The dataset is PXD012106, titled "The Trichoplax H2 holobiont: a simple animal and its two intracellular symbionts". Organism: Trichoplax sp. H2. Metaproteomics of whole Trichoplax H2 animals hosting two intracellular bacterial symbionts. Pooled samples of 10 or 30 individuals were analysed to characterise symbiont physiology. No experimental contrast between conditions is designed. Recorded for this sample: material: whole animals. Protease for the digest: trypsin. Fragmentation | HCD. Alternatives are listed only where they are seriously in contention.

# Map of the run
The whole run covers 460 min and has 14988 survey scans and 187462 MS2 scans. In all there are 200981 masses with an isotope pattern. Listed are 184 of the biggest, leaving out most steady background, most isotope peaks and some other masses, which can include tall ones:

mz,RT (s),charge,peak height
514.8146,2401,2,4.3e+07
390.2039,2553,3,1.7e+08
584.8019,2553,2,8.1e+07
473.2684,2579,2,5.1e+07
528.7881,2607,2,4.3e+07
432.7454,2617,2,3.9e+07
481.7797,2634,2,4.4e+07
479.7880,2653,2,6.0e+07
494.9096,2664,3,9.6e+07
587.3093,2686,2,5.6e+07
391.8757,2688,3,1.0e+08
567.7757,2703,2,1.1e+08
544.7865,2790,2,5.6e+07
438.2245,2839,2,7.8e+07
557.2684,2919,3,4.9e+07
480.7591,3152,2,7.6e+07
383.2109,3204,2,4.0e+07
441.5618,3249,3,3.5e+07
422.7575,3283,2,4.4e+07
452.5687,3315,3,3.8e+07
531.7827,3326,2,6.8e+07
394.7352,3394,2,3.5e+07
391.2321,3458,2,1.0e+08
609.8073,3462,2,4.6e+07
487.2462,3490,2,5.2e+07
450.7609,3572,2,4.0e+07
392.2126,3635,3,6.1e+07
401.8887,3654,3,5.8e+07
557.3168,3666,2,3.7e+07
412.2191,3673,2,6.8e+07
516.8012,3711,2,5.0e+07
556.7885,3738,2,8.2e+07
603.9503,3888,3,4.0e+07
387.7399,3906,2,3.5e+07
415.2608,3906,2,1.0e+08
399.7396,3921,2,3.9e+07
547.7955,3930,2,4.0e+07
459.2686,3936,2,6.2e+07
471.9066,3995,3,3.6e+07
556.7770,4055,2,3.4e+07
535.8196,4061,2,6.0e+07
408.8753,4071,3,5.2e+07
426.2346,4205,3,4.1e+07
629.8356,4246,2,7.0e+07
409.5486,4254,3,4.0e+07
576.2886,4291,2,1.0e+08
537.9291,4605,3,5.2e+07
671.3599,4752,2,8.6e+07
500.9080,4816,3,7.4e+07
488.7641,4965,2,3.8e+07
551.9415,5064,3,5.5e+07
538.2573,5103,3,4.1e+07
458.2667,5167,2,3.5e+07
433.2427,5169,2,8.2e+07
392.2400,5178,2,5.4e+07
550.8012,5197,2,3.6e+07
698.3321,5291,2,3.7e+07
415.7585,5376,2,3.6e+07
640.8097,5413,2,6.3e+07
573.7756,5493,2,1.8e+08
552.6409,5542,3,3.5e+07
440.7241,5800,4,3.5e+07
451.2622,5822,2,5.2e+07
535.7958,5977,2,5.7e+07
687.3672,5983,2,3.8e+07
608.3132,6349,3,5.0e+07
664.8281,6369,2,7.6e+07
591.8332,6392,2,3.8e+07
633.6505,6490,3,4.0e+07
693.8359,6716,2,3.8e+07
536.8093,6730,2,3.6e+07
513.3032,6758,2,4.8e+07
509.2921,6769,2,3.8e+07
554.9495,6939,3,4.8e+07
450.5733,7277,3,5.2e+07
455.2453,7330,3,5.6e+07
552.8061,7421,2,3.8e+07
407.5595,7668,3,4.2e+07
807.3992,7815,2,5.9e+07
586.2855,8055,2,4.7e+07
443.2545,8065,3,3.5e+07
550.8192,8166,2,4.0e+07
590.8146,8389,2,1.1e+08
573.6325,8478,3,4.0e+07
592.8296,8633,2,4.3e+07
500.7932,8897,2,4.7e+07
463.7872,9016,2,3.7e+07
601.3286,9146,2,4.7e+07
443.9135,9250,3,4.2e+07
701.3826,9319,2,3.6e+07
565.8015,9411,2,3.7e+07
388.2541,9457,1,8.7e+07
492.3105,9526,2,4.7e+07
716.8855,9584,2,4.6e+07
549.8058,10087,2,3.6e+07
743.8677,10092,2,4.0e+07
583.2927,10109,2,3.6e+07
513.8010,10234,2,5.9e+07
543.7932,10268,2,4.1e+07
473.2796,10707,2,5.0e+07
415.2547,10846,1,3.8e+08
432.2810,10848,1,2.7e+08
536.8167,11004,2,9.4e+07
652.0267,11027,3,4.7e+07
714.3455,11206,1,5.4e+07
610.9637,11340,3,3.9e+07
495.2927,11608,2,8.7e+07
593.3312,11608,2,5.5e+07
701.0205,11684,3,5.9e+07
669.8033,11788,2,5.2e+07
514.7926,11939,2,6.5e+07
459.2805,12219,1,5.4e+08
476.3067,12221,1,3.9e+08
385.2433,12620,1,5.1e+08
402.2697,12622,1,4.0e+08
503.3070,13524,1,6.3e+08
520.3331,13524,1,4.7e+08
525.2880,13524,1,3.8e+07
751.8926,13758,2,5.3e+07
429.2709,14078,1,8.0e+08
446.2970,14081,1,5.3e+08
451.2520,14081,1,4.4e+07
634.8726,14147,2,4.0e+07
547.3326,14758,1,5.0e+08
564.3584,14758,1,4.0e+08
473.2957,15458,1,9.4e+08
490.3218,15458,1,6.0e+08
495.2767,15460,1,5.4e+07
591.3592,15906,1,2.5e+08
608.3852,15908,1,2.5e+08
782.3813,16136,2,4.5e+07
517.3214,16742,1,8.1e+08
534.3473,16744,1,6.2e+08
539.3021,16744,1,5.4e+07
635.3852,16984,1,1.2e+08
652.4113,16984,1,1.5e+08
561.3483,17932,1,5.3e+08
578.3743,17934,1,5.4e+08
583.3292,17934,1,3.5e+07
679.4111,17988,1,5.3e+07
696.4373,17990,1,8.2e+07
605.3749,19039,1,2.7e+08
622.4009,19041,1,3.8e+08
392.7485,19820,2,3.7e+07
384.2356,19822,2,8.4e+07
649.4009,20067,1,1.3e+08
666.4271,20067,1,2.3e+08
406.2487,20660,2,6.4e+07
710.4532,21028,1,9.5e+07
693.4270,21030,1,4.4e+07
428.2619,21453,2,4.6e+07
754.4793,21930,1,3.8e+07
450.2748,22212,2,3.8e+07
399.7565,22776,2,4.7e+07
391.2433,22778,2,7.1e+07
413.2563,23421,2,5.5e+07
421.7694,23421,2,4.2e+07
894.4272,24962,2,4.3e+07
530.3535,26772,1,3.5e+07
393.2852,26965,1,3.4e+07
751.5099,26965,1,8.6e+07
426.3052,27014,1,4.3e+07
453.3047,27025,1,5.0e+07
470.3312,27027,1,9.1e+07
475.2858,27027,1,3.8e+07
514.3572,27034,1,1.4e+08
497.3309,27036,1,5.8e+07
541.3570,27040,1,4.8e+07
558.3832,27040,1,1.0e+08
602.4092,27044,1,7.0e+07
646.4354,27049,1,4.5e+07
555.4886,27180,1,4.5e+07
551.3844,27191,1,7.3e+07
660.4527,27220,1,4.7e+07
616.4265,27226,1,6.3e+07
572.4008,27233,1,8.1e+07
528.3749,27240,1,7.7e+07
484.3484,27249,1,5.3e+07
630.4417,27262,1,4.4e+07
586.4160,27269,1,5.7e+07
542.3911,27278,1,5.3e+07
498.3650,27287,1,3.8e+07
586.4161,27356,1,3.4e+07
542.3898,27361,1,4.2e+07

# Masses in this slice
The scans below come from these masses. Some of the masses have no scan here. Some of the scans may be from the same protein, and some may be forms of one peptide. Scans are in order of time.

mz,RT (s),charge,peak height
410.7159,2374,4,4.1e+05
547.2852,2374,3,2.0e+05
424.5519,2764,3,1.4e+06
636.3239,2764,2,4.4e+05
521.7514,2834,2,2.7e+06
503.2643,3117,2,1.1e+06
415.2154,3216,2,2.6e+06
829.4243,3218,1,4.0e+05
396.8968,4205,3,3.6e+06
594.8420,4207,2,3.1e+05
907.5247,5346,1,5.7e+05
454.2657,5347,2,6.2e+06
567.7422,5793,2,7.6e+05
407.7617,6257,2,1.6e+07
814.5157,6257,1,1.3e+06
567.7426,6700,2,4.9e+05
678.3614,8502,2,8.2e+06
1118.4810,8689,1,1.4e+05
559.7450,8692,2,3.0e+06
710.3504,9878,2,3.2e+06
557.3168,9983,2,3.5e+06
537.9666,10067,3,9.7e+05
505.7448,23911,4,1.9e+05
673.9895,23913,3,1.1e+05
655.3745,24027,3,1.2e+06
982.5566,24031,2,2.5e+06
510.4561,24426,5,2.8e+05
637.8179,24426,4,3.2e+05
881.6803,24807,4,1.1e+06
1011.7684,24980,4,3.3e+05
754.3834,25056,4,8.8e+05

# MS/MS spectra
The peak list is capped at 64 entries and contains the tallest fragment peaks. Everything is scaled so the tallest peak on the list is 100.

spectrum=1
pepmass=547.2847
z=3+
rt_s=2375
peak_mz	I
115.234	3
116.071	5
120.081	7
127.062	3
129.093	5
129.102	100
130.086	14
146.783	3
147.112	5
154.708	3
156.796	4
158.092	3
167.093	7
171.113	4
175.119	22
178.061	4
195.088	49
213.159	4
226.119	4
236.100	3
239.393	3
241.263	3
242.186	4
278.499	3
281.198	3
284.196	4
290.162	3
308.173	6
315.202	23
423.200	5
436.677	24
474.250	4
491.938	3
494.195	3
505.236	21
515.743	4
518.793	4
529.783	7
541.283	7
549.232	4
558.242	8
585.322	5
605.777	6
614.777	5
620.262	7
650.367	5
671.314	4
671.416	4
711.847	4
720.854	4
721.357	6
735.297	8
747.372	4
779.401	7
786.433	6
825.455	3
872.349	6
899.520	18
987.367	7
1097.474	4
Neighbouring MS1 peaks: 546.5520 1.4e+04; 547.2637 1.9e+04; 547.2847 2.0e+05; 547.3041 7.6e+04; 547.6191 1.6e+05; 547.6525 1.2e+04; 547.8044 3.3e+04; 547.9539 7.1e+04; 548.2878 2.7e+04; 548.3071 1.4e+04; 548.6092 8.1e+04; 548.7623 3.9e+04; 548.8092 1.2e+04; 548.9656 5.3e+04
Peak labels: 175.119 = y1 +R, 505.236 = y5, 620.262 = y6 +D, 735.297 = y7 +D, 872.349 = y8 +H, 436.677 = y8^2, 987.367 = y9 +N(+0.98), 494.195 = y9^2, 558.242 = y10^2 +K, 614.777 = y11^2 +I, 671.314 = y12^2 +I, 720.854 = y13^2 +V, 158.092 = y1-NH3, 1097.474 = y10-H2O, 549.232 = y10-H2O^2, 605.777 = y11-H2O^2, 711.847 = y13-H2O^2, 747.372 = y14-H2O^2, 281.198 = b3-H2O, 541.283 = precursor-H2O^3, 284.196 = internal AVI, 721.357 = y13^2 13C
Likeliest peptide: KAVIIKN(+0.98)HDDGTGDR
Confidence in the match: confident

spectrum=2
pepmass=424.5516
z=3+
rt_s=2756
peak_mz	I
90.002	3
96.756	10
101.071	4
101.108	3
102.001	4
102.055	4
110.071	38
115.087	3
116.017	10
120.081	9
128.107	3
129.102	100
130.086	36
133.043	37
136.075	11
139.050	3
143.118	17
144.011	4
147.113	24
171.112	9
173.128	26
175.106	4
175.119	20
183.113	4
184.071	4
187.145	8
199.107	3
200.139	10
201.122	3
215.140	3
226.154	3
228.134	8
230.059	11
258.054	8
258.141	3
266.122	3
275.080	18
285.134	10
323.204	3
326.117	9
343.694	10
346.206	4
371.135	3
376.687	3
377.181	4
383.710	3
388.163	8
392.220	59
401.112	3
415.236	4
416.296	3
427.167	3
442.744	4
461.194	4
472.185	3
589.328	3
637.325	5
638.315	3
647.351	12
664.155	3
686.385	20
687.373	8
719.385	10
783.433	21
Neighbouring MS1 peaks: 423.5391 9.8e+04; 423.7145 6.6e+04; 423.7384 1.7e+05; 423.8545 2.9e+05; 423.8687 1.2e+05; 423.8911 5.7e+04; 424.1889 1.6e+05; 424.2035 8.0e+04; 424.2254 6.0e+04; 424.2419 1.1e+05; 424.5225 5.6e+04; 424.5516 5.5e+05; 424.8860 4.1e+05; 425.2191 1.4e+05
Peak labels: 147.113 = y1 +K, 346.206 = y3 +AQ, 589.328 = y5 +KD, 686.385 = y6 +P, 343.694 = y6^2, 783.433 = y7 +P, 392.220 = y7^2, 442.744 = y8^2 +T, 275.080 = b2 +C(+57.02)N, 388.163 = b3 +L, 129.102 = y1-H2O, 130.086 = y1-NH3, 258.141 = y2-NH3, 383.710 = y7-NH3^2, 258.054 = b2-NH3, 371.135 = b3-NH3, 472.185 = b4-NH3, 133.043 = a1, 323.204 = internal PPK, 637.325 = internal PPKDAQ, 101.071 = immonium Q, 101.108 = immonium K
Likeliest peptide: C(+57.02)NLTPPKDAQK
Confidence in the match: confident

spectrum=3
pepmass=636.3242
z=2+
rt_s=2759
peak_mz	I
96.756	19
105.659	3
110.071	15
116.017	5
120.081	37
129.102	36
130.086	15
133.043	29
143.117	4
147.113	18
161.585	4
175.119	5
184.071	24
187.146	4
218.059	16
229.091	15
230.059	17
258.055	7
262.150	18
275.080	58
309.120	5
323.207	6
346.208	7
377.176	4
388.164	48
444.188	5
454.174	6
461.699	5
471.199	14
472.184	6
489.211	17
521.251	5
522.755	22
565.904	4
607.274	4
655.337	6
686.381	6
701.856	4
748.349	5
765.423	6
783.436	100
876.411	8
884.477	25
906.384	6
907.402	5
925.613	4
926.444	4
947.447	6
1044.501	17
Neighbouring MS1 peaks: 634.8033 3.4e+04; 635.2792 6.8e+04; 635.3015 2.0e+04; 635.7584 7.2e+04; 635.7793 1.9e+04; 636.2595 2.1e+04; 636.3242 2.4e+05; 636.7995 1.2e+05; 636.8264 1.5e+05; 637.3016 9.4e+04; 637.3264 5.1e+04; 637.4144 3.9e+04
Same neutral mass as scan 2, in a different charge state and at about the same time. The peaks in common include that scan's b2, b3, y1, y3, y6 and y7.
Peak labels: 147.113 = y1 +K, 346.208 = y3 +AQ, 686.381 = y6 +PKD, 783.436 = y7 +P, 884.477 = y8 +T, 275.080 = b2 +C(+57.02)N, 388.164 = b3 +L, 489.211 = b4 +T, 926.444 = b8, 129.102 = y1-H2O, 130.086 = y1-NH3, 765.423 = y7-H2O, 258.055 = b2-NH3, 471.199 = b4-H2O, 472.184 = b4-NH3, 133.043 = a1, 323.207 = internal PPK
Likeliest peptide: C(+57.02)NLTPPKDAQK
Confidence in the match: confident

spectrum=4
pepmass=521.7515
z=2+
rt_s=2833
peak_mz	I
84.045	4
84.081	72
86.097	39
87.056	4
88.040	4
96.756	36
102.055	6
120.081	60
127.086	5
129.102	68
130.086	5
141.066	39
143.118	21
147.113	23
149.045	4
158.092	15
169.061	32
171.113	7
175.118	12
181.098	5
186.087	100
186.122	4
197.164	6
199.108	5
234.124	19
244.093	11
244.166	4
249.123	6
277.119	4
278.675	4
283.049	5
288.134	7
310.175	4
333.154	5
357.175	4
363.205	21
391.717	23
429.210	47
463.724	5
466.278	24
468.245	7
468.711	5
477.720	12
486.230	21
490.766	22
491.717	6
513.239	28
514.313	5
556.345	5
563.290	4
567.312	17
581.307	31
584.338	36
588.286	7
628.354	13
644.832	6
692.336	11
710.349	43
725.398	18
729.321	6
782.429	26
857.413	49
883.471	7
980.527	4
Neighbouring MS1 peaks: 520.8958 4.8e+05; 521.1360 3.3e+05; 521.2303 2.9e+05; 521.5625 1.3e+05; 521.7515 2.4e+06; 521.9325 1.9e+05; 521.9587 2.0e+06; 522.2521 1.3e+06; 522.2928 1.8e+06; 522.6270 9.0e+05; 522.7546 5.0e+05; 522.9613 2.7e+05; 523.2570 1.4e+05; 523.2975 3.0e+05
Peak labels: 147.113 = y1 +K, 310.175 = y2 +Y, 466.278 = y3 +R, 581.307 = y4 +D, 710.349 = y5 +E, 857.413 = y6 +F, 429.210 = y6^2, 486.230 = y7^2 +N, 186.087 = b2 +AN, 333.154 = b3 +F, 129.102 = y1-H2O, 130.086 = y1-NH3, 563.290 = y4-H2O, 692.336 = y5-H2O, 477.720 = y7-NH3^2, 169.061 = b2-NH3, 158.092 = a2, 513.239 = precursor-NH3^2, 249.123 = internal FE-CO, 277.119 = internal FE, 84.045 = immonium E-H2O, 84.081 = immonium K-NH3, 87.056 = immonium N, 88.040 = immonium D, 102.055 = immonium E, 120.081 = immonium F
Likeliest peptide: ANFEDRYK
Confidence in the match: confident
Another precursor seems to contribute: KIENVPTGPNNRPK/3 at m/z 521.96, with 244.166 = y2, 584.338 = b5, 628.354 = y5, 782.429 = y7, 883.471 = y8, 980.527 = y9

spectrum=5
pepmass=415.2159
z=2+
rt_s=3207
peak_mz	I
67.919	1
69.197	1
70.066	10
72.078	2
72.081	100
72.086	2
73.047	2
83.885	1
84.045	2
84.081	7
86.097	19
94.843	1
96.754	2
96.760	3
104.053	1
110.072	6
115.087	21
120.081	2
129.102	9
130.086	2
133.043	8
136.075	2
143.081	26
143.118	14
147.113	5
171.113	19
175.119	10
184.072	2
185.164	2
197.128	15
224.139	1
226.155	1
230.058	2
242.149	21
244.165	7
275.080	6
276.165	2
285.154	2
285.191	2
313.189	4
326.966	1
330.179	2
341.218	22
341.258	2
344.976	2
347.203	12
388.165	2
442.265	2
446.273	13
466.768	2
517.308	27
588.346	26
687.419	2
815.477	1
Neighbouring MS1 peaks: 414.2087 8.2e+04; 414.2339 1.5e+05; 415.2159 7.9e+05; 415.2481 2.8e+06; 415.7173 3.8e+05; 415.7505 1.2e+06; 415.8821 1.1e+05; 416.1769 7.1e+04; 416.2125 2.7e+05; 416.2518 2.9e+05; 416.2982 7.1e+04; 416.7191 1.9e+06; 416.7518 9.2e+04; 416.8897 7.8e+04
Relative to scan 2, the neutral mass is about 442.22 Da lighter. Shared peaks include that scan's b2, b3 and y1. Shifted by that mass: scan 2's y6 to 244.165 (y2 here), y7 to 341.218 (y3 here).
Peak labels: 147.113 = y1 +K, 244.165 = y2 +P, 341.218 = y3 +P, 442.265 = y4 +T, 275.080 = b2 +C(+57.02)N, 388.165 = b3 +L, 129.102 = y1-H2O, 130.086 = y1-NH3, 226.155 = y2-H2O, 133.043 = a1, 70.066 = immonium P, 84.081 = immonium K-NH3, 86.097 = immonium L/I
Likeliest peptide: C(+57.02)NLTPPK
Confidence in the match: confident

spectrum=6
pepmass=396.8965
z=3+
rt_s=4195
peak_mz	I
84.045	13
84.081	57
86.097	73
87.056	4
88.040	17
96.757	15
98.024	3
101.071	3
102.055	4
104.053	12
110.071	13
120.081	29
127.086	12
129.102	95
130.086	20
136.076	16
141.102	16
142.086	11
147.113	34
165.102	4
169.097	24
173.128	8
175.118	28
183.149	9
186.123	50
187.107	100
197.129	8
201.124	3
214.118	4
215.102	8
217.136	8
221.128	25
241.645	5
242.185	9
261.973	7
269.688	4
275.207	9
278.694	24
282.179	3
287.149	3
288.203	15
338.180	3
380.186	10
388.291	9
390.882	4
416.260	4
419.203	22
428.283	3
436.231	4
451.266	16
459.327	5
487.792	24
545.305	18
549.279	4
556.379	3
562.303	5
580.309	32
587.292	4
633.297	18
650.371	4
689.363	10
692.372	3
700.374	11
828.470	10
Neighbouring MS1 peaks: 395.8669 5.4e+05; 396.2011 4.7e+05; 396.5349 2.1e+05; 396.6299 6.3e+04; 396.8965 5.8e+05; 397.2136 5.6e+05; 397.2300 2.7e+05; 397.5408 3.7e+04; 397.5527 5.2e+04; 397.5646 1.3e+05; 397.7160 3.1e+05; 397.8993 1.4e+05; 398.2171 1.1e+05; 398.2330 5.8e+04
Peak labels: 147.113 = y1 +K, 275.207 = y2 +K, 388.291 = y3 +L, 459.327 = y4 +A, 556.379 = y5 +P, 278.694 = y5^2, 487.792 = y8^2 +FRD, 215.102 = b2 +DV, 633.297 = b5 +FRD, 129.102 = y1-H2O, 130.086 = y1-NH3, 88.040 = a1, 187.107 = a2, 282.179 = internal PAL, 419.203 = internal FRD, 84.081 = immonium K-NH3, 86.097 = immonium L/I, 120.081 = immonium F
Likeliest peptide: DVFRDPALKK
Confidence in the match: confident

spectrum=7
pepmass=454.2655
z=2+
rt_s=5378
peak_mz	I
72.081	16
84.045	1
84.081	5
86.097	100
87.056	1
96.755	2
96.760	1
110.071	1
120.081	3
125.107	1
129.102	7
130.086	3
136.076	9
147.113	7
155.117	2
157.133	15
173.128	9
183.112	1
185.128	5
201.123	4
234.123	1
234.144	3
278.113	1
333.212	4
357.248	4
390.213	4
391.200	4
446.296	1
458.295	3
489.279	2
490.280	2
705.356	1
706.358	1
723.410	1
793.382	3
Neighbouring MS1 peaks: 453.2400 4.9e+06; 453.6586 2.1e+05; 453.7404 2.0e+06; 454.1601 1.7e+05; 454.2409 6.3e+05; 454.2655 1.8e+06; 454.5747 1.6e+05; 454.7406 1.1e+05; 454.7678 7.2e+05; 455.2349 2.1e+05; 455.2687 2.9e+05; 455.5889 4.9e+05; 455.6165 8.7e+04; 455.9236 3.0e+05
Peak labels: 147.113 = y1 +K, 234.144 = y2 +S, 333.212 = y3 +V, 446.296 = y4 +I, 723.410 = y6 +NY, 185.128 = b2 +LA, 129.102 = y1-H2O, 130.086 = y1-NH3, 157.133 = a2, 278.113 = internal NY, 391.200 = internal NYI, 72.081 = immonium V, 84.081 = immonium K-NH3, 86.097 = immonium L/I, 87.056 = immonium N, 136.076 = immonium Y
Likeliest peptide: LANYIVSK
Confidence in the match: confident

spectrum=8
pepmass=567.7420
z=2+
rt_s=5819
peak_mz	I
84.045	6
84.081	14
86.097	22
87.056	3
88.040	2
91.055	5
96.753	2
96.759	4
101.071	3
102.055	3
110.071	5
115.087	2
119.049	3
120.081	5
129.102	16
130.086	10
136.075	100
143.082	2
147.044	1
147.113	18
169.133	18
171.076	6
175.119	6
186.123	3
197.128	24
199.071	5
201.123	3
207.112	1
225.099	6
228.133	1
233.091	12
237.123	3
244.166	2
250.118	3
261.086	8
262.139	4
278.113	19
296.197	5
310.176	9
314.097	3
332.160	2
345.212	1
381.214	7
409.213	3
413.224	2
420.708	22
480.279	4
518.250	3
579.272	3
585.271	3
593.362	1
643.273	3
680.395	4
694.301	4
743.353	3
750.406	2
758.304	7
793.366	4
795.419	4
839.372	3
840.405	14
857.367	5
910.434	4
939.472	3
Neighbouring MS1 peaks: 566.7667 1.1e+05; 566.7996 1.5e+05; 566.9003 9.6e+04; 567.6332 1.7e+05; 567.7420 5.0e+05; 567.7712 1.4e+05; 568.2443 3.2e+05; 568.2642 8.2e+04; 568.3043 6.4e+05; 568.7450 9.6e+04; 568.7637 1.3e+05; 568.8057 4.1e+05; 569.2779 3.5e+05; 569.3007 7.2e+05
Peak labels: 147.113 = y1 +K, 262.139 = y2 +D, 409.213 = y3 +F, 643.273 = y5 +M(+15.99)S, 758.304 = y6 +D, 857.367 = y7 +V, 278.113 = b2 +YN, 129.102 = y1-H2O, 130.086 = y1-NH3, 579.272 = y5-CH4SO, 694.301 = y6-CH4SO, 793.366 = y7-CH4SO, 839.372 = y7-H2O, 261.086 = b2-NH3, 250.118 = a2, 84.081 = immonium K-NH3, 87.056 = immonium N, 88.040 = immonium D, 120.081 = immonium F, 136.075 = immonium Y
Likeliest peptide: YNVDM(+15.99)SFDK
Confidence in the match: confident

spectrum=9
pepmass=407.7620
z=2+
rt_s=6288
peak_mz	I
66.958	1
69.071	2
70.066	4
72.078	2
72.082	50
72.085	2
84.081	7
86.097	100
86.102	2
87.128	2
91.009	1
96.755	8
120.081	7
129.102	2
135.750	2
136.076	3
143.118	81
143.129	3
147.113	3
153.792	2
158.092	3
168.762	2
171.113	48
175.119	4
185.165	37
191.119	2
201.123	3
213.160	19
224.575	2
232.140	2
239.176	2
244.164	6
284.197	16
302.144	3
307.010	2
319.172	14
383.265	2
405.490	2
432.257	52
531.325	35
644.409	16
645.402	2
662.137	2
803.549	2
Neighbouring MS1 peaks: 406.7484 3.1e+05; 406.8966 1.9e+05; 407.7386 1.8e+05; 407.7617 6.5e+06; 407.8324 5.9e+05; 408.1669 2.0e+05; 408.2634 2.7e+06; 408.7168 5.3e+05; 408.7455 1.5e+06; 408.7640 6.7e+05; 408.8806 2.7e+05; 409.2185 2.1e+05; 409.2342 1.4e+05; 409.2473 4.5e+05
Peak labels: 175.119 = y1 +R, 232.140 = y2 +G, 319.172 = y3 +S, 432.257 = y4 +L, 531.325 = y5 +V, 644.409 = y6 +I, 171.113 = b2 +AV, 284.197 = b3 +I, 383.265 = b4 +V, 158.092 = y1-NH3, 302.144 = y3-NH3, 143.118 = a2, 185.165 = internal VI-CO, 201.123 = internal LS, 213.160 = internal VI, 72.082 = immonium V, 86.097 = immonium L/I
Likeliest peptide: AVIVLSGR
Confidence in the match: confident

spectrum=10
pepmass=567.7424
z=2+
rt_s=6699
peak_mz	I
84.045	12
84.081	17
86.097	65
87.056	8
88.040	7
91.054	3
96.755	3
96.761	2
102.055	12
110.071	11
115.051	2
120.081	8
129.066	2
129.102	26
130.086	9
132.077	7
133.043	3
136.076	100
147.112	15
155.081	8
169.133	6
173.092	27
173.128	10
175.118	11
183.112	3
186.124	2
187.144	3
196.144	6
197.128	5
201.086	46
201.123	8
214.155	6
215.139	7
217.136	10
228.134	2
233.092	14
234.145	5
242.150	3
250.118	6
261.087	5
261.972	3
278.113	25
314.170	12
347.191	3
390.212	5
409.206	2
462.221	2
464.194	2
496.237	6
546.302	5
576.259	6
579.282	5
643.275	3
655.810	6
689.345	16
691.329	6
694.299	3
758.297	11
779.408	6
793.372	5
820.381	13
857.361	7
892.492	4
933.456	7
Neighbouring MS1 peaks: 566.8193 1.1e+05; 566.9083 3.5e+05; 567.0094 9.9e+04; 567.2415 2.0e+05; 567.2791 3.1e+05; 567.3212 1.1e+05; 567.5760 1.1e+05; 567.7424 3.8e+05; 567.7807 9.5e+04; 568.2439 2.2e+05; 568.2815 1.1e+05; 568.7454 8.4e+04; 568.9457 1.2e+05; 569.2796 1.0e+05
Same precursor as scan 8, but 15 min later. The peaks in common include scan 8's b2, y1, y3, y5, y6 and y7.
Peak labels: 147.112 = y1 +K, 409.206 = y3 +FD, 496.237 = y4 +S, 643.275 = y5 +M(+15.99), 758.297 = y6 +D, 857.361 = y7 +V, 278.113 = b2 +YN, 129.102 = y1-H2O, 130.086 = y1-NH3, 694.299 = y6-CH4SO, 793.372 = y7-CH4SO, 261.087 = b2-NH3, 250.118 = a2, 84.081 = immonium K-NH3, 87.056 = immonium N, 88.040 = immonium D, 120.081 = immonium F, 136.076 = immonium Y
Likeliest peptide: YNVDM(+15.99)SFDK
Confidence in the match: confident

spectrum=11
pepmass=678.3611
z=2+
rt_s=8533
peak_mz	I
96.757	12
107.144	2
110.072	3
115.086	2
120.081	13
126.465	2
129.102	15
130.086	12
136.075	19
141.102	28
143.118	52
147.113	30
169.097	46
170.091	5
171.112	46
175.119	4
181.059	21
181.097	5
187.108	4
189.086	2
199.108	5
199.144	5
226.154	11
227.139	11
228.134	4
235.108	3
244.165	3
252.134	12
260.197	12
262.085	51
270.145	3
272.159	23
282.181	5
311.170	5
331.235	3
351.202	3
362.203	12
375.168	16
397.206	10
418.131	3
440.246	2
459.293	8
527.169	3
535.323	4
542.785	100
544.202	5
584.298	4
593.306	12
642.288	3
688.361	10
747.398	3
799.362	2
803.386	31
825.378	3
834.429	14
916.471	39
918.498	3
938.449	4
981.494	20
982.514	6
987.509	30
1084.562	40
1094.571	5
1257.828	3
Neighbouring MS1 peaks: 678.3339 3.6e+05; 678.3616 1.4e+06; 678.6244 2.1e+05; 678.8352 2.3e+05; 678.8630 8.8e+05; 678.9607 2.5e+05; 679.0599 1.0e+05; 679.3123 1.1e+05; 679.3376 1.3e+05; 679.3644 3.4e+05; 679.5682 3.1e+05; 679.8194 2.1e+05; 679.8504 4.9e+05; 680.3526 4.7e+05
Peak labels: 147.113 = y1 +K, 260.197 = y2 +I, 331.235 = y3 +A, 459.293 = y4 +Q, 688.361 = y6 +ND, 803.386 = y7 +D, 916.471 = y8 +I, 987.509 = y9 +A, 1084.562 = y10 +P, 542.785 = y10^2, 593.306 = y11^2 +T, 171.112 = b2 +GL, 272.159 = b3 +T, 440.246 = b5 +PA, 129.102 = y1-H2O, 130.086 = y1-NH3, 584.298 = y11-H2O^2, 351.202 = b4-H2O, 535.323 = b6-H2O, 143.118 = a2, 244.165 = a3, 141.102 = internal PA-CO, 169.097 = internal PA, 181.097 = internal TP-H2O, 199.108 = internal TP, 252.134 = internal TPA-H2O, 270.145 = internal TPA, 282.181 = internal PAI, 397.206 = internal PAID
Likeliest peptide: GLTPAIDNDQAIK
Confidence in the match: confident
Another precursor seems to contribute: NM(+15.99)LFSGTNISAGK/2 at m/z 678.33, with 262.085 = b2, 362.203 = y4, 375.168 = b3, 747.398 = y8, 834.429 = y9, 981.494 = y10

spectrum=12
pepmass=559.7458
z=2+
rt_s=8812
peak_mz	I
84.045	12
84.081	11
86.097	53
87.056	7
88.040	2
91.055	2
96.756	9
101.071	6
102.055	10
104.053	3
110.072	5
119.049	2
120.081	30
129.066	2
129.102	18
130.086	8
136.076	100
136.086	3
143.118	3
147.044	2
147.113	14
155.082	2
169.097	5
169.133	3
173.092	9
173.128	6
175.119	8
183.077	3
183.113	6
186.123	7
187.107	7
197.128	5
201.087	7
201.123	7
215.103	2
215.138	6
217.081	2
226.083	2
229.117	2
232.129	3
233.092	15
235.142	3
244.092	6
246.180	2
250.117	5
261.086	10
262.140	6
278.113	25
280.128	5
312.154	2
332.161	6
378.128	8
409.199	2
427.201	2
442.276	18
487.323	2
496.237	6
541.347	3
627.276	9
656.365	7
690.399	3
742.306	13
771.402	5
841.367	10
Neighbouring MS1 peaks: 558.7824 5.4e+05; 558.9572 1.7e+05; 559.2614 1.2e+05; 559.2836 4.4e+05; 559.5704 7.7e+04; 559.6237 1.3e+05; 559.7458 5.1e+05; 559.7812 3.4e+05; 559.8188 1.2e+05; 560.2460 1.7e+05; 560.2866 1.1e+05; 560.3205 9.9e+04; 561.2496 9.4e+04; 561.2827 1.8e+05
Compared with scan 8, this peptide measures about 15.99 Da lighter. The peaks in common include scan 8's b2, y1 and y2. Moved by the same mass: that scan's y5 to 627.276, y6 to 742.306, y7 to 841.367.
Peak labels: 147.113 = y1 +K, 262.140 = y2 +D, 496.237 = y4 +SF, 627.276 = y5 +M, 742.306 = y6 +D, 841.367 = y7 +V, 278.113 = b2 +YN, 129.102 = y1-H2O, 130.086 = y1-NH3, 261.086 = b2-NH3, 250.117 = a2, 187.107 = internal VD-CO, 215.103 = internal VD, 84.081 = immonium K-NH3, 87.056 = immonium N, 88.040 = immonium D, 104.053 = immonium M, 120.081 = immonium F, 136.076 = immonium Y
Likeliest peptide: YNVDMSFDK
Confidence in the match: confident

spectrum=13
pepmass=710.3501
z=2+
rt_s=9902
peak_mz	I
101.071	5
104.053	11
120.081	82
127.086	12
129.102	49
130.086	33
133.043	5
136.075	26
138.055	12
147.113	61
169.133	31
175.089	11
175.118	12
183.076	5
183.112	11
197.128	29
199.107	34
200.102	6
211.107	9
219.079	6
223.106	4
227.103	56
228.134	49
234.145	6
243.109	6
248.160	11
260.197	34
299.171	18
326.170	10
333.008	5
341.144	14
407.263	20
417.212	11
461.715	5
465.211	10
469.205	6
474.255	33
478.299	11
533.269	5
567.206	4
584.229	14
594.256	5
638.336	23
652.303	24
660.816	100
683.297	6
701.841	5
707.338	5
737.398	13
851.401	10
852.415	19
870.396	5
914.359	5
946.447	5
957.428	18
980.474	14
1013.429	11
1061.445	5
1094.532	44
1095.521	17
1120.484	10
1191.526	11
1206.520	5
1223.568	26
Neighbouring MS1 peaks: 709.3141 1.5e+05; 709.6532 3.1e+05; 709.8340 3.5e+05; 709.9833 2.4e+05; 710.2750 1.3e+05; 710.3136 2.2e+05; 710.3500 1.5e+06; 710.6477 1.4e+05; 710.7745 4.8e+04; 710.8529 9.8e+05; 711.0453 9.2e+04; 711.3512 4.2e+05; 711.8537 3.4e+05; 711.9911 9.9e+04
Peak labels: 147.113 = y1 +K, 260.197 = y2 +I, 407.263 = y3 +F, 478.299 = y4 +A, 638.336 = y5 +C(+57.02), 737.398 = y6 +V, 852.415 = y7 +D, 980.474 = y8 +Q, 1094.532 = y9 +N, 1223.568 = y10 +E, 660.816 = y11^2 +P, 197.128 = b2 +VP, 326.170 = b3 +E, 683.297 = b6 +NQD, 1013.429 = b9 +VC(+57.02)A, 129.102 = y1-H2O, 130.086 = y1-NH3, 652.303 = y11-NH3^2, 169.133 = a2, 701.841 = precursor-NH3^2, 199.107 = internal PE-CO, 227.103 = internal PE, 243.109 = internal NQ, 341.144 = internal PEN, 469.205 = internal PENQ, 584.229 = internal PENQD, 101.071 = immonium Q, 120.081 = immonium F, 133.043 = immonium C(cam)
Likeliest peptide: VPENQDVC(+57.02)AFIK
Confidence in the match: confident
Another precursor seems to contribute: INAYSYLEC(+57.02)SAK/2 at m/z 709.83, with 228.134 = b2, 299.171 = b3, 465.211 = y4, 594.256 = y5, 707.338 = y6, 870.396 = y7, 957.428 = y8, 1191.526 = y10

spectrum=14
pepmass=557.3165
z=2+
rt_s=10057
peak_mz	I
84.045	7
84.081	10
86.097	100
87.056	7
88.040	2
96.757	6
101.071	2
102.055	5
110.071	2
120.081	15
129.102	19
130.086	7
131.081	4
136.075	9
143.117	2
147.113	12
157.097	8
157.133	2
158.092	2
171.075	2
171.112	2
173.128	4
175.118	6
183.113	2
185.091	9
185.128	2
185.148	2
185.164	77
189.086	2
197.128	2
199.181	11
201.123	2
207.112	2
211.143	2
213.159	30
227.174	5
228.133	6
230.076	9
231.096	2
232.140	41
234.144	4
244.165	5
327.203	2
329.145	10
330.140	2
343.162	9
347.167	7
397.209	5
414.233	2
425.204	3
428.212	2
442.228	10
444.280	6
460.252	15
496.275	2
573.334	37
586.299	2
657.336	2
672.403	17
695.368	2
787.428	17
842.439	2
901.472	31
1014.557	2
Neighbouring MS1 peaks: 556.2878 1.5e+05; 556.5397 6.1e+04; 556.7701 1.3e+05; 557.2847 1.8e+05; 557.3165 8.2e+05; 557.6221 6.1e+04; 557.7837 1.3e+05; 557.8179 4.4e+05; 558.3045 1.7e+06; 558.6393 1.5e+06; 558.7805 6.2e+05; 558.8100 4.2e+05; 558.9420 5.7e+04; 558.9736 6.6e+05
Peak labels: 175.118 = y1 +R, 232.140 = y2 +G, 347.167 = y3 +D, 460.252 = y4 +L, 573.334 = y5 +I, 672.403 = y6 +V, 787.428 = y7 +D, 901.472 = y8 +N, 1014.557 = y9 +L, 213.159 = b2 +VL, 327.203 = b3 +N, 442.228 = b4 +D, 158.092 = y1-NH3, 330.140 = y3-NH3, 425.204 = b4-NH3, 185.164 = a2, 414.233 = a4, 199.181 = internal IL-CO, 227.174 = internal IL, 228.133 = internal LN, 230.076 = internal ND, 329.145 = internal NDV, 343.162 = internal LND, 86.097 = immonium L/I, 87.056 = immonium N, 88.040 = immonium D
Likeliest peptide: VLNDVILDGR
Confidence in the match: confident

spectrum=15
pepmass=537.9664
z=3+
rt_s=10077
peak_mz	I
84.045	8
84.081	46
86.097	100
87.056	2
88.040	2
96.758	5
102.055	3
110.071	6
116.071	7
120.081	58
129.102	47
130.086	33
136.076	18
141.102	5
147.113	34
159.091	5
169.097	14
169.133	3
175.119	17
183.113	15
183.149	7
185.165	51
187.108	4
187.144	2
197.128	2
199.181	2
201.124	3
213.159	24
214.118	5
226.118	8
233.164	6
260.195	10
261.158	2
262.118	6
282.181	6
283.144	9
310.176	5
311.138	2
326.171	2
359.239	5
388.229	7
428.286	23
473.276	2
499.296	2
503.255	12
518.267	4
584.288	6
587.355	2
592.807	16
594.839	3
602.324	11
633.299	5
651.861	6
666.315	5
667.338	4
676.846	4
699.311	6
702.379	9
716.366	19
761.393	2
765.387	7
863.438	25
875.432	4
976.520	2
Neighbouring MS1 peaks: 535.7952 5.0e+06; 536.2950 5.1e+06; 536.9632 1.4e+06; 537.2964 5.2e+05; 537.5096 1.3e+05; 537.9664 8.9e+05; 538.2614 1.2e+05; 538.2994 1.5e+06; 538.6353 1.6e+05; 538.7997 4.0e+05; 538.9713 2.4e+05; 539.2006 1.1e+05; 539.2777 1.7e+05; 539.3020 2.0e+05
Peak labels: 147.113 = y1 +K, 260.195 = y2 +L, 428.286 = y4 +PA, 473.276 = y8^2, 594.839 = y10^2 +KD, 651.861 = y11^2 +N, 310.176 = b3 +(-17.03)-QVV, 667.338 = b6 +NKD, 592.807 = b10^2, 676.846 = b12^2 +PA, 129.102 = y1-H2O, 130.086 = y1-NH3, 584.288 = b10-NH3^2, 84.045 = a1, 183.113 = a2, 282.181 = a3, 141.102 = internal PA-CO, 169.097 = internal PA, 214.118 = internal VN, 84.081 = immonium K-NH3, 86.097 = immonium L/I, 87.056 = immonium N, 88.040 = immonium D, 120.081 = immonium F
Likeliest peptide: (-17.03)-QVVNKDVFRDPALK
Confidence in the match: fairly confident
Another precursor seems to contribute: VLFNVDNVR/2 at m/z 538.30, with 175.119 = y1, 213.159 = b2, 388.229 = y3, 503.255 = y4, 602.324 = y5, 716.366 = y6, 863.438 = y7, 976.520 = y8

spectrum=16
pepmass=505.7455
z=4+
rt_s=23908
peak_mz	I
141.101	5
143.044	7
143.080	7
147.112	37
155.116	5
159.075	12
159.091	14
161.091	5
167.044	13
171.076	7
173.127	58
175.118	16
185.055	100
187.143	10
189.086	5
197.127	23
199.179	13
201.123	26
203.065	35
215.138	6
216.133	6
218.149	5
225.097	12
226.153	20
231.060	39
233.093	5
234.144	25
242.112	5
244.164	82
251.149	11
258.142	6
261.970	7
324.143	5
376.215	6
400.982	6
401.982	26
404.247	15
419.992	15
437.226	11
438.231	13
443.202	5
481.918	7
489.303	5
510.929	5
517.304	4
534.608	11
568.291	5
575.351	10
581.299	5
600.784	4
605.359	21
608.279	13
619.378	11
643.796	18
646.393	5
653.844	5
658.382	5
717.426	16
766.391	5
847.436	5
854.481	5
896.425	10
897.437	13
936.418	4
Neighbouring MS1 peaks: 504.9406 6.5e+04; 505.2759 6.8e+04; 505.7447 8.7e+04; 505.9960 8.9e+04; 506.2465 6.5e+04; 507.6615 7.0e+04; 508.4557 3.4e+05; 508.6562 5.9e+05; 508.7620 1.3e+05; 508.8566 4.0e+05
Peak labels: 147.112 = y1 +K, 244.164 = y2 +P, 575.351 = y5 +AFL, 646.393 = y6 +A, 717.426 = y7 +A, 854.481 = y8 +H, 653.844 = y12^2, 481.918 = y13^3 +H, 510.929 = y14^3 +S, 534.608 = y15^3 +A, 568.291 = y16^3 +T, 231.060 = b2 +DD, 226.153 = y2-H2O, 203.065 = a2, 443.202 = internal HSFA
Likeliest peptide: DDSTASHSFAFHAAAFLPK
Confidence in the match: confident

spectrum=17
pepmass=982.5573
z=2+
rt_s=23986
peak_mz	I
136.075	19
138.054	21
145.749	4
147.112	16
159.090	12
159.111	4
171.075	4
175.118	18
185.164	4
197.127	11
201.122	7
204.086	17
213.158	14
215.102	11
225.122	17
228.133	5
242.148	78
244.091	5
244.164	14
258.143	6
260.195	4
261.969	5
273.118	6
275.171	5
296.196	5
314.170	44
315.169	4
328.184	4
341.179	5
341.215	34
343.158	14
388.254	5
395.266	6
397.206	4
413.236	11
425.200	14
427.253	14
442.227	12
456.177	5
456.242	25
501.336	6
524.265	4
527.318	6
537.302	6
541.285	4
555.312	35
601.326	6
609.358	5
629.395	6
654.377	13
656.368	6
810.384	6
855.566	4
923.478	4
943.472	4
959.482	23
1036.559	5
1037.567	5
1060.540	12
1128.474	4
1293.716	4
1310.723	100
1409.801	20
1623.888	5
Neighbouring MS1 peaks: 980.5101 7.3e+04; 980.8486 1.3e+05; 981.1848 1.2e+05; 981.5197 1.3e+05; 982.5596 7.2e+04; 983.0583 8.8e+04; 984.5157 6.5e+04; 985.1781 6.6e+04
Peak labels: 147.112 = y1 +K, 275.171 = y2 +Q, 388.254 = y3 +I, 501.336 = y4 +L, 629.395 = y5 +Q, 855.566 = y7 +LL, 1310.723 = y11, 1409.801 = y12 +V, 1623.888 = y14 +DV, 242.148 = b2 +LQ, 341.215 = b3 +V, 456.242 = b4 +D, 555.312 = b5 +V, 654.377 = b6 +V, 258.143 = y2-NH3, 1293.716 = y11-NH3, 225.122 = b2-NH3, 537.302 = b5-H2O, 527.318 = a5, 197.127 = internal VP, 215.102 = internal VD, 228.133 = internal QV, 244.091 = internal EN, 296.196 = internal VVP, 314.170 = internal VDV, 343.158 = internal QVD, 413.236 = internal VDVV, 442.227 = internal QVDV
Likeliest peptide: LQVDVVPENDLLQLIQK
Confidence in the match: confident

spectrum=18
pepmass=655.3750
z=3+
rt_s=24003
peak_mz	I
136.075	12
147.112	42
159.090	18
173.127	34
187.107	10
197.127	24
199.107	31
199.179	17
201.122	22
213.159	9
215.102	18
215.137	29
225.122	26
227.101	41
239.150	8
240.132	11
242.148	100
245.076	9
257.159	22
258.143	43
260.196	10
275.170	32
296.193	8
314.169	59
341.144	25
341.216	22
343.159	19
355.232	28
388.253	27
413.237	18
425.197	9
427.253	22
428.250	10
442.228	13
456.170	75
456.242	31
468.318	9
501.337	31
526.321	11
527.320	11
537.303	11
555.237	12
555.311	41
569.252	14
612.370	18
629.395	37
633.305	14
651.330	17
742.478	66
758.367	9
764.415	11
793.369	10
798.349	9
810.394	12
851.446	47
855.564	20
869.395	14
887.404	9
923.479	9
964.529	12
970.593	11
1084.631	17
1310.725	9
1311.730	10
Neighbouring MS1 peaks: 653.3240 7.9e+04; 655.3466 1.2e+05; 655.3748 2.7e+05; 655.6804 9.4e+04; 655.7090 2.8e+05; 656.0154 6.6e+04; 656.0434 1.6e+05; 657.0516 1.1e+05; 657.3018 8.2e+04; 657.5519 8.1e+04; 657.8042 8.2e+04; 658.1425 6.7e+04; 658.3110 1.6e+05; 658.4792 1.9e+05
Same neutral mass as scan 17, at another charge and at about the same time. Recurring here: that scan's b5, y1, y2, y3, y4, y5, y7 and y11.
Peak labels: 147.112 = y1 +K, 275.170 = y2 +Q, 388.253 = y3 +I, 501.337 = y4 +L, 629.395 = y5 +Q, 742.478 = y6 +L, 855.564 = y7 +L, 970.593 = y8 +D, 1084.631 = y9 +N, 1310.725 = y11 +PE, 242.148 = b2 +LQ, 341.216 = b3 +V, 456.242 = b4 +D, 555.311 = b5 +V, 257.159 = y2-H2O, 258.143 = y2-NH3, 612.370 = y5-NH3, 225.122 = b2-NH3, 537.303 = b5-H2O, 428.250 = a4, 527.320 = a5, 187.107 = internal VD-CO, 197.127 = internal VP, 199.107 = internal PE-CO, 215.102 = internal VD, 227.101 = internal PE, 296.193 = internal VVP, 314.169 = internal VDV, 341.144 = internal PEN, 343.159 = internal QVD, 355.232 = internal LLQ, 413.237 = internal VDVV, 442.228 = internal QVDV, 456.170 = internal PEND, 468.318 = internal LLQL, 569.252 = internal PENDL, 1311.730 = y11 13C
Likeliest peptide: LQVDVVPENDLLQLIQK
Confidence in the match: confident

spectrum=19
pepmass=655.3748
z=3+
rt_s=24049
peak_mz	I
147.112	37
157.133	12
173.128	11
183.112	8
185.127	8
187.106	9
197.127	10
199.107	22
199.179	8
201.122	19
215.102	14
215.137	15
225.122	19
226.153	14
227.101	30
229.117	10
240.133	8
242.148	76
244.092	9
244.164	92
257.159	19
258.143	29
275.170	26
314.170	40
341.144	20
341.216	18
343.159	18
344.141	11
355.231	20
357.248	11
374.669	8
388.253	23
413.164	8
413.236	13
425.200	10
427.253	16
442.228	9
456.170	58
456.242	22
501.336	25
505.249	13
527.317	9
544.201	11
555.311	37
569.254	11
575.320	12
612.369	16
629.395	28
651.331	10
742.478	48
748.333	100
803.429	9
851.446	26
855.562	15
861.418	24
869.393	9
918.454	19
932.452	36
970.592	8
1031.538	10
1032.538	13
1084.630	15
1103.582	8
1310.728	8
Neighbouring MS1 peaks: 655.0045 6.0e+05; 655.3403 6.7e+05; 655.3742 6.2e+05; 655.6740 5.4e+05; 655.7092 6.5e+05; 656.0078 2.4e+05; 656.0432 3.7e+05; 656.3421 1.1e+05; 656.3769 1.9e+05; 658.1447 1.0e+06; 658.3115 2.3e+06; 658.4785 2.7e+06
Same precursor as scan 18. Recurring here: that scan's y3, y4, y5, y6, y7, y8, y9 and y11.
Peak labels: 147.112 = y1 +K, 275.170 = y2 +Q, 388.253 = y3 +I, 501.336 = y4 +L, 629.395 = y5 +Q, 742.478 = y6 +L, 855.562 = y7 +L, 970.592 = y8 +D, 1084.630 = y9 +N, 1310.728 = y11 +PE, 242.148 = b2 +LQ, 341.216 = b3 +V, 456.242 = b4 +D, 555.311 = b5 +V, 257.159 = y2-H2O, 258.143 = y2-NH3, 612.369 = y5-NH3, 225.122 = b2-NH3, 527.317 = a5, 314.170 = internal VDV, 341.144 = internal PEN, 343.159 = internal QVD, 355.231 = internal LLQ, 413.236 = internal VDVV, 442.228 = internal QVDV, 456.170 = internal PEND, 569.254 = internal PENDL
Likeliest peptide: LQVDVVPENDLLQLIQK
Confidence in the match: confident

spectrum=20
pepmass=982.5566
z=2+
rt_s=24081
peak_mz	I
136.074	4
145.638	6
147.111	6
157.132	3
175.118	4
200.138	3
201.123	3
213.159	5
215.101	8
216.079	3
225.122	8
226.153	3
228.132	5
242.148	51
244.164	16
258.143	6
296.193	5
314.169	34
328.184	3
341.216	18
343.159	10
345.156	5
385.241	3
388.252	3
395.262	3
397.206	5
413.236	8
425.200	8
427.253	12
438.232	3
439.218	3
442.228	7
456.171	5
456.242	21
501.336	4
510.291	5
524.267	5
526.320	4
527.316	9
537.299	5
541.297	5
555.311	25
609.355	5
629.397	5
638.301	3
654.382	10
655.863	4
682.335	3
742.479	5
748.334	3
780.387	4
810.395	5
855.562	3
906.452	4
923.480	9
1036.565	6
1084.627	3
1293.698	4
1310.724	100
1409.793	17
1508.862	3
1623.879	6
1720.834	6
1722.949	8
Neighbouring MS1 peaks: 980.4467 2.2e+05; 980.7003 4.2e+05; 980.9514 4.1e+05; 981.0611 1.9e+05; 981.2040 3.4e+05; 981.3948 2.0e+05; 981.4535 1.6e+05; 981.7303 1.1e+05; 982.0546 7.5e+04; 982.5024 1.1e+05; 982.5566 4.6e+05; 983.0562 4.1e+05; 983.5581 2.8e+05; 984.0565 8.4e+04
The same precursor as scan 17, but 2 min later. Recurring here: scan 17's y1, y3, y4, y5, y7, y11, y12 and y14.
Peak labels: 147.111 = y1 +K, 388.252 = y3 +IQ, 501.336 = y4 +L, 629.397 = y5 +Q, 742.479 = y6 +L, 855.562 = y7 +L, 1084.627 = y9 +ND, 1310.724 = y11 +PE, 655.863 = y11^2, 1409.793 = y12 +V, 1508.862 = y13 +V, 1623.879 = y14 +D, 1722.949 = y15 +V, 242.148 = b2 +LQ, 341.216 = b3 +V, 456.242 = b4 +D, 555.311 = b5 +V, 654.382 = b6 +V, 258.143 = y2-NH3, 1293.698 = y11-NH3, 225.122 = b2-NH3, 438.232 = b4-H2O, 439.218 = b4-NH3, 537.299 = b5-H2O, 527.316 = a5, 200.138 = internal QV-CO, 215.101 = internal VD, 228.132 = internal QV, 296.193 = internal VVP, 314.169 = internal VDV, 343.159 = internal QVD, 413.236 = internal VDVV, 442.228 = internal QVDV, 456.171 = internal PEND, 682.335 = internal PENDLL
Likeliest peptide: LQVDVVPENDLLQLIQK
Confidence in the match: confident

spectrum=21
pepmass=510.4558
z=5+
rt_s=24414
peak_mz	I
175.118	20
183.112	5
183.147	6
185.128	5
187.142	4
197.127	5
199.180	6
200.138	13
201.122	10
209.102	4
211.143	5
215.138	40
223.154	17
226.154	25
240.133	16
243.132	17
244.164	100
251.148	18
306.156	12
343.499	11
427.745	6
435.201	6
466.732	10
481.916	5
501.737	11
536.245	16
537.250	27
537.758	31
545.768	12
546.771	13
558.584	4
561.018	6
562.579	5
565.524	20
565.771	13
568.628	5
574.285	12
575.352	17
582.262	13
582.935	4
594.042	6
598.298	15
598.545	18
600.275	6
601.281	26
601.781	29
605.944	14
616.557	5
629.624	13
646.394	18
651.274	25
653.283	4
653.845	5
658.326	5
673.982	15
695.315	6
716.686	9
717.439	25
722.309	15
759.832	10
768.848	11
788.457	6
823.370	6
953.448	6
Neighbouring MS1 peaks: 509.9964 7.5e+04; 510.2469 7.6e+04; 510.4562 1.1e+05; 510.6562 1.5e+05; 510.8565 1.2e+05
Relative to scan 16, this peptide measures about 528.29 Da heavier. Recurring here: that scan's y2, y5, y6, y12^2 and y13^3.
Peak labels: 244.164 = y2 +PK, 575.352 = y5 +AFL, 646.394 = y6 +A, 427.745 = y8^2 +HA, 653.845 = y12^2, 481.916 = y13^3 +H, 673.982 = y19^3, 716.686 = y20^3 +K, 226.154 = y2-H2O
Likeliest peptide: SALEKDDSTASHSFAFHAAAFLPK
Confidence in the match: fairly confident

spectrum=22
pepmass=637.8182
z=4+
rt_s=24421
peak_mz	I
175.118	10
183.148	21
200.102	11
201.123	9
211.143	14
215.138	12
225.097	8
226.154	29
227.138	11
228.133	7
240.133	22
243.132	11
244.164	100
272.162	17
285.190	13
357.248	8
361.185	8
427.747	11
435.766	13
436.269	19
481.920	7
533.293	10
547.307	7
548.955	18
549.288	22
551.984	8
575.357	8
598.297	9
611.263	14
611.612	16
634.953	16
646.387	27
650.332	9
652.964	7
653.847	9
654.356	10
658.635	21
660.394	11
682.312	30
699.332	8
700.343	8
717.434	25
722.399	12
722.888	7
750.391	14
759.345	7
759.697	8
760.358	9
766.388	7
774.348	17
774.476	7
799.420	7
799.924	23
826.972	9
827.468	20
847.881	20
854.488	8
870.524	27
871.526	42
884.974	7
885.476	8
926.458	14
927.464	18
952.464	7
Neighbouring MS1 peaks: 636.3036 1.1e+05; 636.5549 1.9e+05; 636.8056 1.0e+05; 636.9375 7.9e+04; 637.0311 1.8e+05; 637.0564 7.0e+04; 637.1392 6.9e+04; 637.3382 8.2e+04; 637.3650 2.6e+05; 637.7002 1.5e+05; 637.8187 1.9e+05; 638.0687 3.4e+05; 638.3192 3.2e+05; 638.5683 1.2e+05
Same neutral mass as scan 21, in a different charge state and at about the same time. Recurring here: scan 21's y2, y5, y6, y8^2, y12^2 and y13^3.
Peak labels: 244.164 = y2 +PK, 357.248 = y3 +L, 575.357 = y5 +AF, 646.387 = y6 +A, 854.488 = y8 +HA, 427.747 = y8^2, 653.847 = y12^2, 481.920 = y13^3 +H, 759.697 = y21^3, 598.297 = y22^4 +L, 272.162 = b3 +SAL, 759.345 = b7, 774.348 = b15^2, 847.881 = b16^2 +F, 634.953 = b18^3 +HA, 658.635 = b19^3 +A, 682.312 = b20^3 +A, 226.154 = y2-H2O, 227.138 = y2-NH3, 361.185 = internal AAAF
Likeliest peptide: SALEKDDSTASHSFAFHAAAFLPK
Confidence in the match: confident

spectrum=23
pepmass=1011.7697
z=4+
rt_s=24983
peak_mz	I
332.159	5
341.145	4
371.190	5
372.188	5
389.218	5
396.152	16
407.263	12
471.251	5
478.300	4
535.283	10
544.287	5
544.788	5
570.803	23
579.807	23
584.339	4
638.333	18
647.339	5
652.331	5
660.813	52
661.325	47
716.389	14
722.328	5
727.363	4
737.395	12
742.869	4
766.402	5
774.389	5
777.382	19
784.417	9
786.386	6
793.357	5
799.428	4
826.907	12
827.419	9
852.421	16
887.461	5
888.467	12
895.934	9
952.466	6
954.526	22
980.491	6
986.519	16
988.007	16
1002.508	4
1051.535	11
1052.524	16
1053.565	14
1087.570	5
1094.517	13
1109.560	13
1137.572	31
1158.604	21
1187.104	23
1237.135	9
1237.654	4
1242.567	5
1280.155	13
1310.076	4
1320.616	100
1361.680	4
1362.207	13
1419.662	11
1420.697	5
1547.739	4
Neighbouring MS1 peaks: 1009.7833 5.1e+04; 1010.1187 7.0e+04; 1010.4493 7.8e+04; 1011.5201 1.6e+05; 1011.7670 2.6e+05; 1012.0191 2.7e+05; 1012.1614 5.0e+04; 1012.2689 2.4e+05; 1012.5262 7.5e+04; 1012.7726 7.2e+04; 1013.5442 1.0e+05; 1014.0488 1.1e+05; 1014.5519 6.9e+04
Peak labels: 407.263 = y3 +FIK, 478.300 = y4 +A, 638.333 = y5 +C(+57.02), 737.395 = y6 +V, 852.421 = y7 +D, 980.491 = y8 +Q, 1094.517 = y9 +N, 1320.616 = y11 +PE, 660.813 = y11^2, 1419.662 = y12 +V, 774.389 = y13^2 +K, 895.934 = y15^2 +NE, 952.466 = y16^2 +L, 988.007 = y17^2 +A, 1052.524 = y18^2 +E, 1137.572 = y20^2 +GL, 1187.104 = y21^2 +V, 1280.155 = y23^2 +SV, 1361.680 = y24^2 +Y, 887.461 = b8, 986.519 = b9 +V, 1087.570 = b10 +T, 544.287 = b10^2, 1158.604 = b11 +A, 579.807 = b11^2, 742.869 = b13^2 +YY, 786.386 = b14^2 +S, 1362.207 = b25^2, 535.283 = b10-H2O^2, 570.803 = b11-H2O^2, 652.331 = b12-H2O^2, 777.382 = b14-H2O^2, 826.907 = b15-H2O^2, 341.145 = internal PEN, 371.190 = internal GLEA, 372.188 = internal NEK, 389.218 = internal PYK, 471.251 = internal NEKV, 716.389 = internal PYKDLV, 544.788 = b10^2 13C, 888.467 = b8 13C
Likeliest peptide: AAQPYKDLVTAYYSVVGLEALNEKVPENQDVC(+57.02)AFIK at M+1
Confidence in the match: confident

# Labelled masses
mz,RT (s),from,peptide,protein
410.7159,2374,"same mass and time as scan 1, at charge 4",KAVIIKN(+0.98)HDDGTGDR,60S ribosomal protein L27 (B3RQZ4)
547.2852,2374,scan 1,KAVIIKN(+0.98)HDDGTGDR,60S ribosomal protein L27 (B3RQZ4)
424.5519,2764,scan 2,C(+57.02)NLTPPKDAQK,Dolichyl-diphosphooligosaccharide--protein glycosyltransferase subunit 2 (B3SAA0)
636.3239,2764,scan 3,C(+57.02)NLTPPKDAQK,Dolichyl-diphosphooligosaccharide--protein glycosyltransferase subunit 2 (B3SAA0)
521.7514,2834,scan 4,ANFEDRYK,60S ribosomal protein L27 (B3RQZ4)
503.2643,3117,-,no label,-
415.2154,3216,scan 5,C(+57.02)NLTPPK,Dolichyl-diphosphooligosaccharide--protein glycosyltransferase subunit 2 (B3SAA0)
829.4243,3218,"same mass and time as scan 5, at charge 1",C(+57.02)NLTPPK,Dolichyl-diphosphooligosaccharide--protein glycosyltransferase subunit 2 (B3SAA0)
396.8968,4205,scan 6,DVFRDPALKK,60S ribosomal protein L27 (B3RQZ4)
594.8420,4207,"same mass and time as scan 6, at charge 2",DVFRDPALKK,60S ribosomal protein L27 (B3RQZ4)
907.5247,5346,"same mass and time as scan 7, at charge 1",LANYIVSK,Dolichyl-diphosphooligosaccharide--protein glycosyltransferase subunit 2 (B3SAA0)
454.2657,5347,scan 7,LANYIVSK,Dolichyl-diphosphooligosaccharide--protein glycosyltransferase subunit 2 (B3SAA0)
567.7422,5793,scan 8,YNVDM(+15.99)SFDK,60S ribosomal protein L27 (B3RQZ4)
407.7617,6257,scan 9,AVIVLSGR,60S ribosomal protein L27 (B3RQZ4)
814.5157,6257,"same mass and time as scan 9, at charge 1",AVIVLSGR,60S ribosomal protein L27 (B3RQZ4)
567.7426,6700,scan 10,YNVDM(+15.99)SFDK,60S ribosomal protein L27 (B3RQZ4)
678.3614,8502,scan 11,GLTPAIDNDQAIK,Dolichyl-diphosphooligosaccharide--protein glycosyltransferase subunit 2 (B3SAA0)
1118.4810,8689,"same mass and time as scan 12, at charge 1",YNVDMSFDK,60S ribosomal protein L27 (B3RQZ4)
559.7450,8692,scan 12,YNVDMSFDK,60S ribosomal protein L27 (B3RQZ4)
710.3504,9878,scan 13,VPENQDVC(+57.02)AFIK,Dolichyl-diphosphooligosaccharide--protein glycosyltransferase subunit 2 (B3SAA0)
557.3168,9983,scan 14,VLNDVILDGR,Dolichyl-diphosphooligosaccharide--protein glycosyltransferase subunit 2 (B3SAA0)
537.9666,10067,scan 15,(-17.03)-QVVNKDVFRDPALK,60S ribosomal protein L27 (B3RQZ4)
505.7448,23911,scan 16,DDSTASHSFAFHAAAFLPK,Dolichyl-diphosphooligosaccharide--protein glycosyltransferase subunit 2 (B3SAA0)
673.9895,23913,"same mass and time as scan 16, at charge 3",DDSTASHSFAFHAAAFLPK,Dolichyl-diphosphooligosaccharide--protein glycosyltransferase subunit 2 (B3SAA0)
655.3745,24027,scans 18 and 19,LQVDVVPENDLLQLIQK,Dolichyl-diphosphooligosaccharide--protein glycosyltransferase subunit 2 (B3SAA0)
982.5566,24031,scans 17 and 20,LQVDVVPENDLLQLIQK,Dolichyl-diphosphooligosaccharide--protein glycosyltransferase subunit 2 (B3SAA0)
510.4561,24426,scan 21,SALEKDDSTASHSFAFHAAAFLPK,Dolichyl-diphosphooligosaccharide--protein glycosyltransferase subunit 2 (B3SAA0)
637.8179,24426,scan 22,SALEKDDSTASHSFAFHAAAFLPK,Dolichyl-diphosphooligosaccharide--protein glycosyltransferase subunit 2 (B3SAA0)
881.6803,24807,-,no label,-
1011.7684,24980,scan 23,AAQPYKDLVTAYYSVVGLEALNEKVPENQDVC(+57.02)AFIK at M+1,Dolichyl-diphosphooligosaccharide--protein glycosyltransferase subunit 2 (B3SAA0)
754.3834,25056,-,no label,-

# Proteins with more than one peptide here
- Scans 1, 4, 6, 8, 9, 10, 12 and 15: 6 peptides of 60S ribosomal protein L27 (TRIADDRAFT_63098, B3RQZ4, Trichoplax adhaerens). These scans cover residues 10-17, 22-36, 85-108 and 116-123 of its 136 residues.
- Scans 2, 3, 5, 7, 11, 13, 14, 16, 17, 18, 19, 20, 21, 22 and 23: 10 peptides of Dolichyl-diphosphooligosaccharide--protein glycosyltransferase subunit 2 (TRIADDRAFT_64329, B3SAA0, Trichoplax adhaerens). These scans cover residues 21-37, 40-75, 97-117, 147-170 and 220-240 of its 634 residues.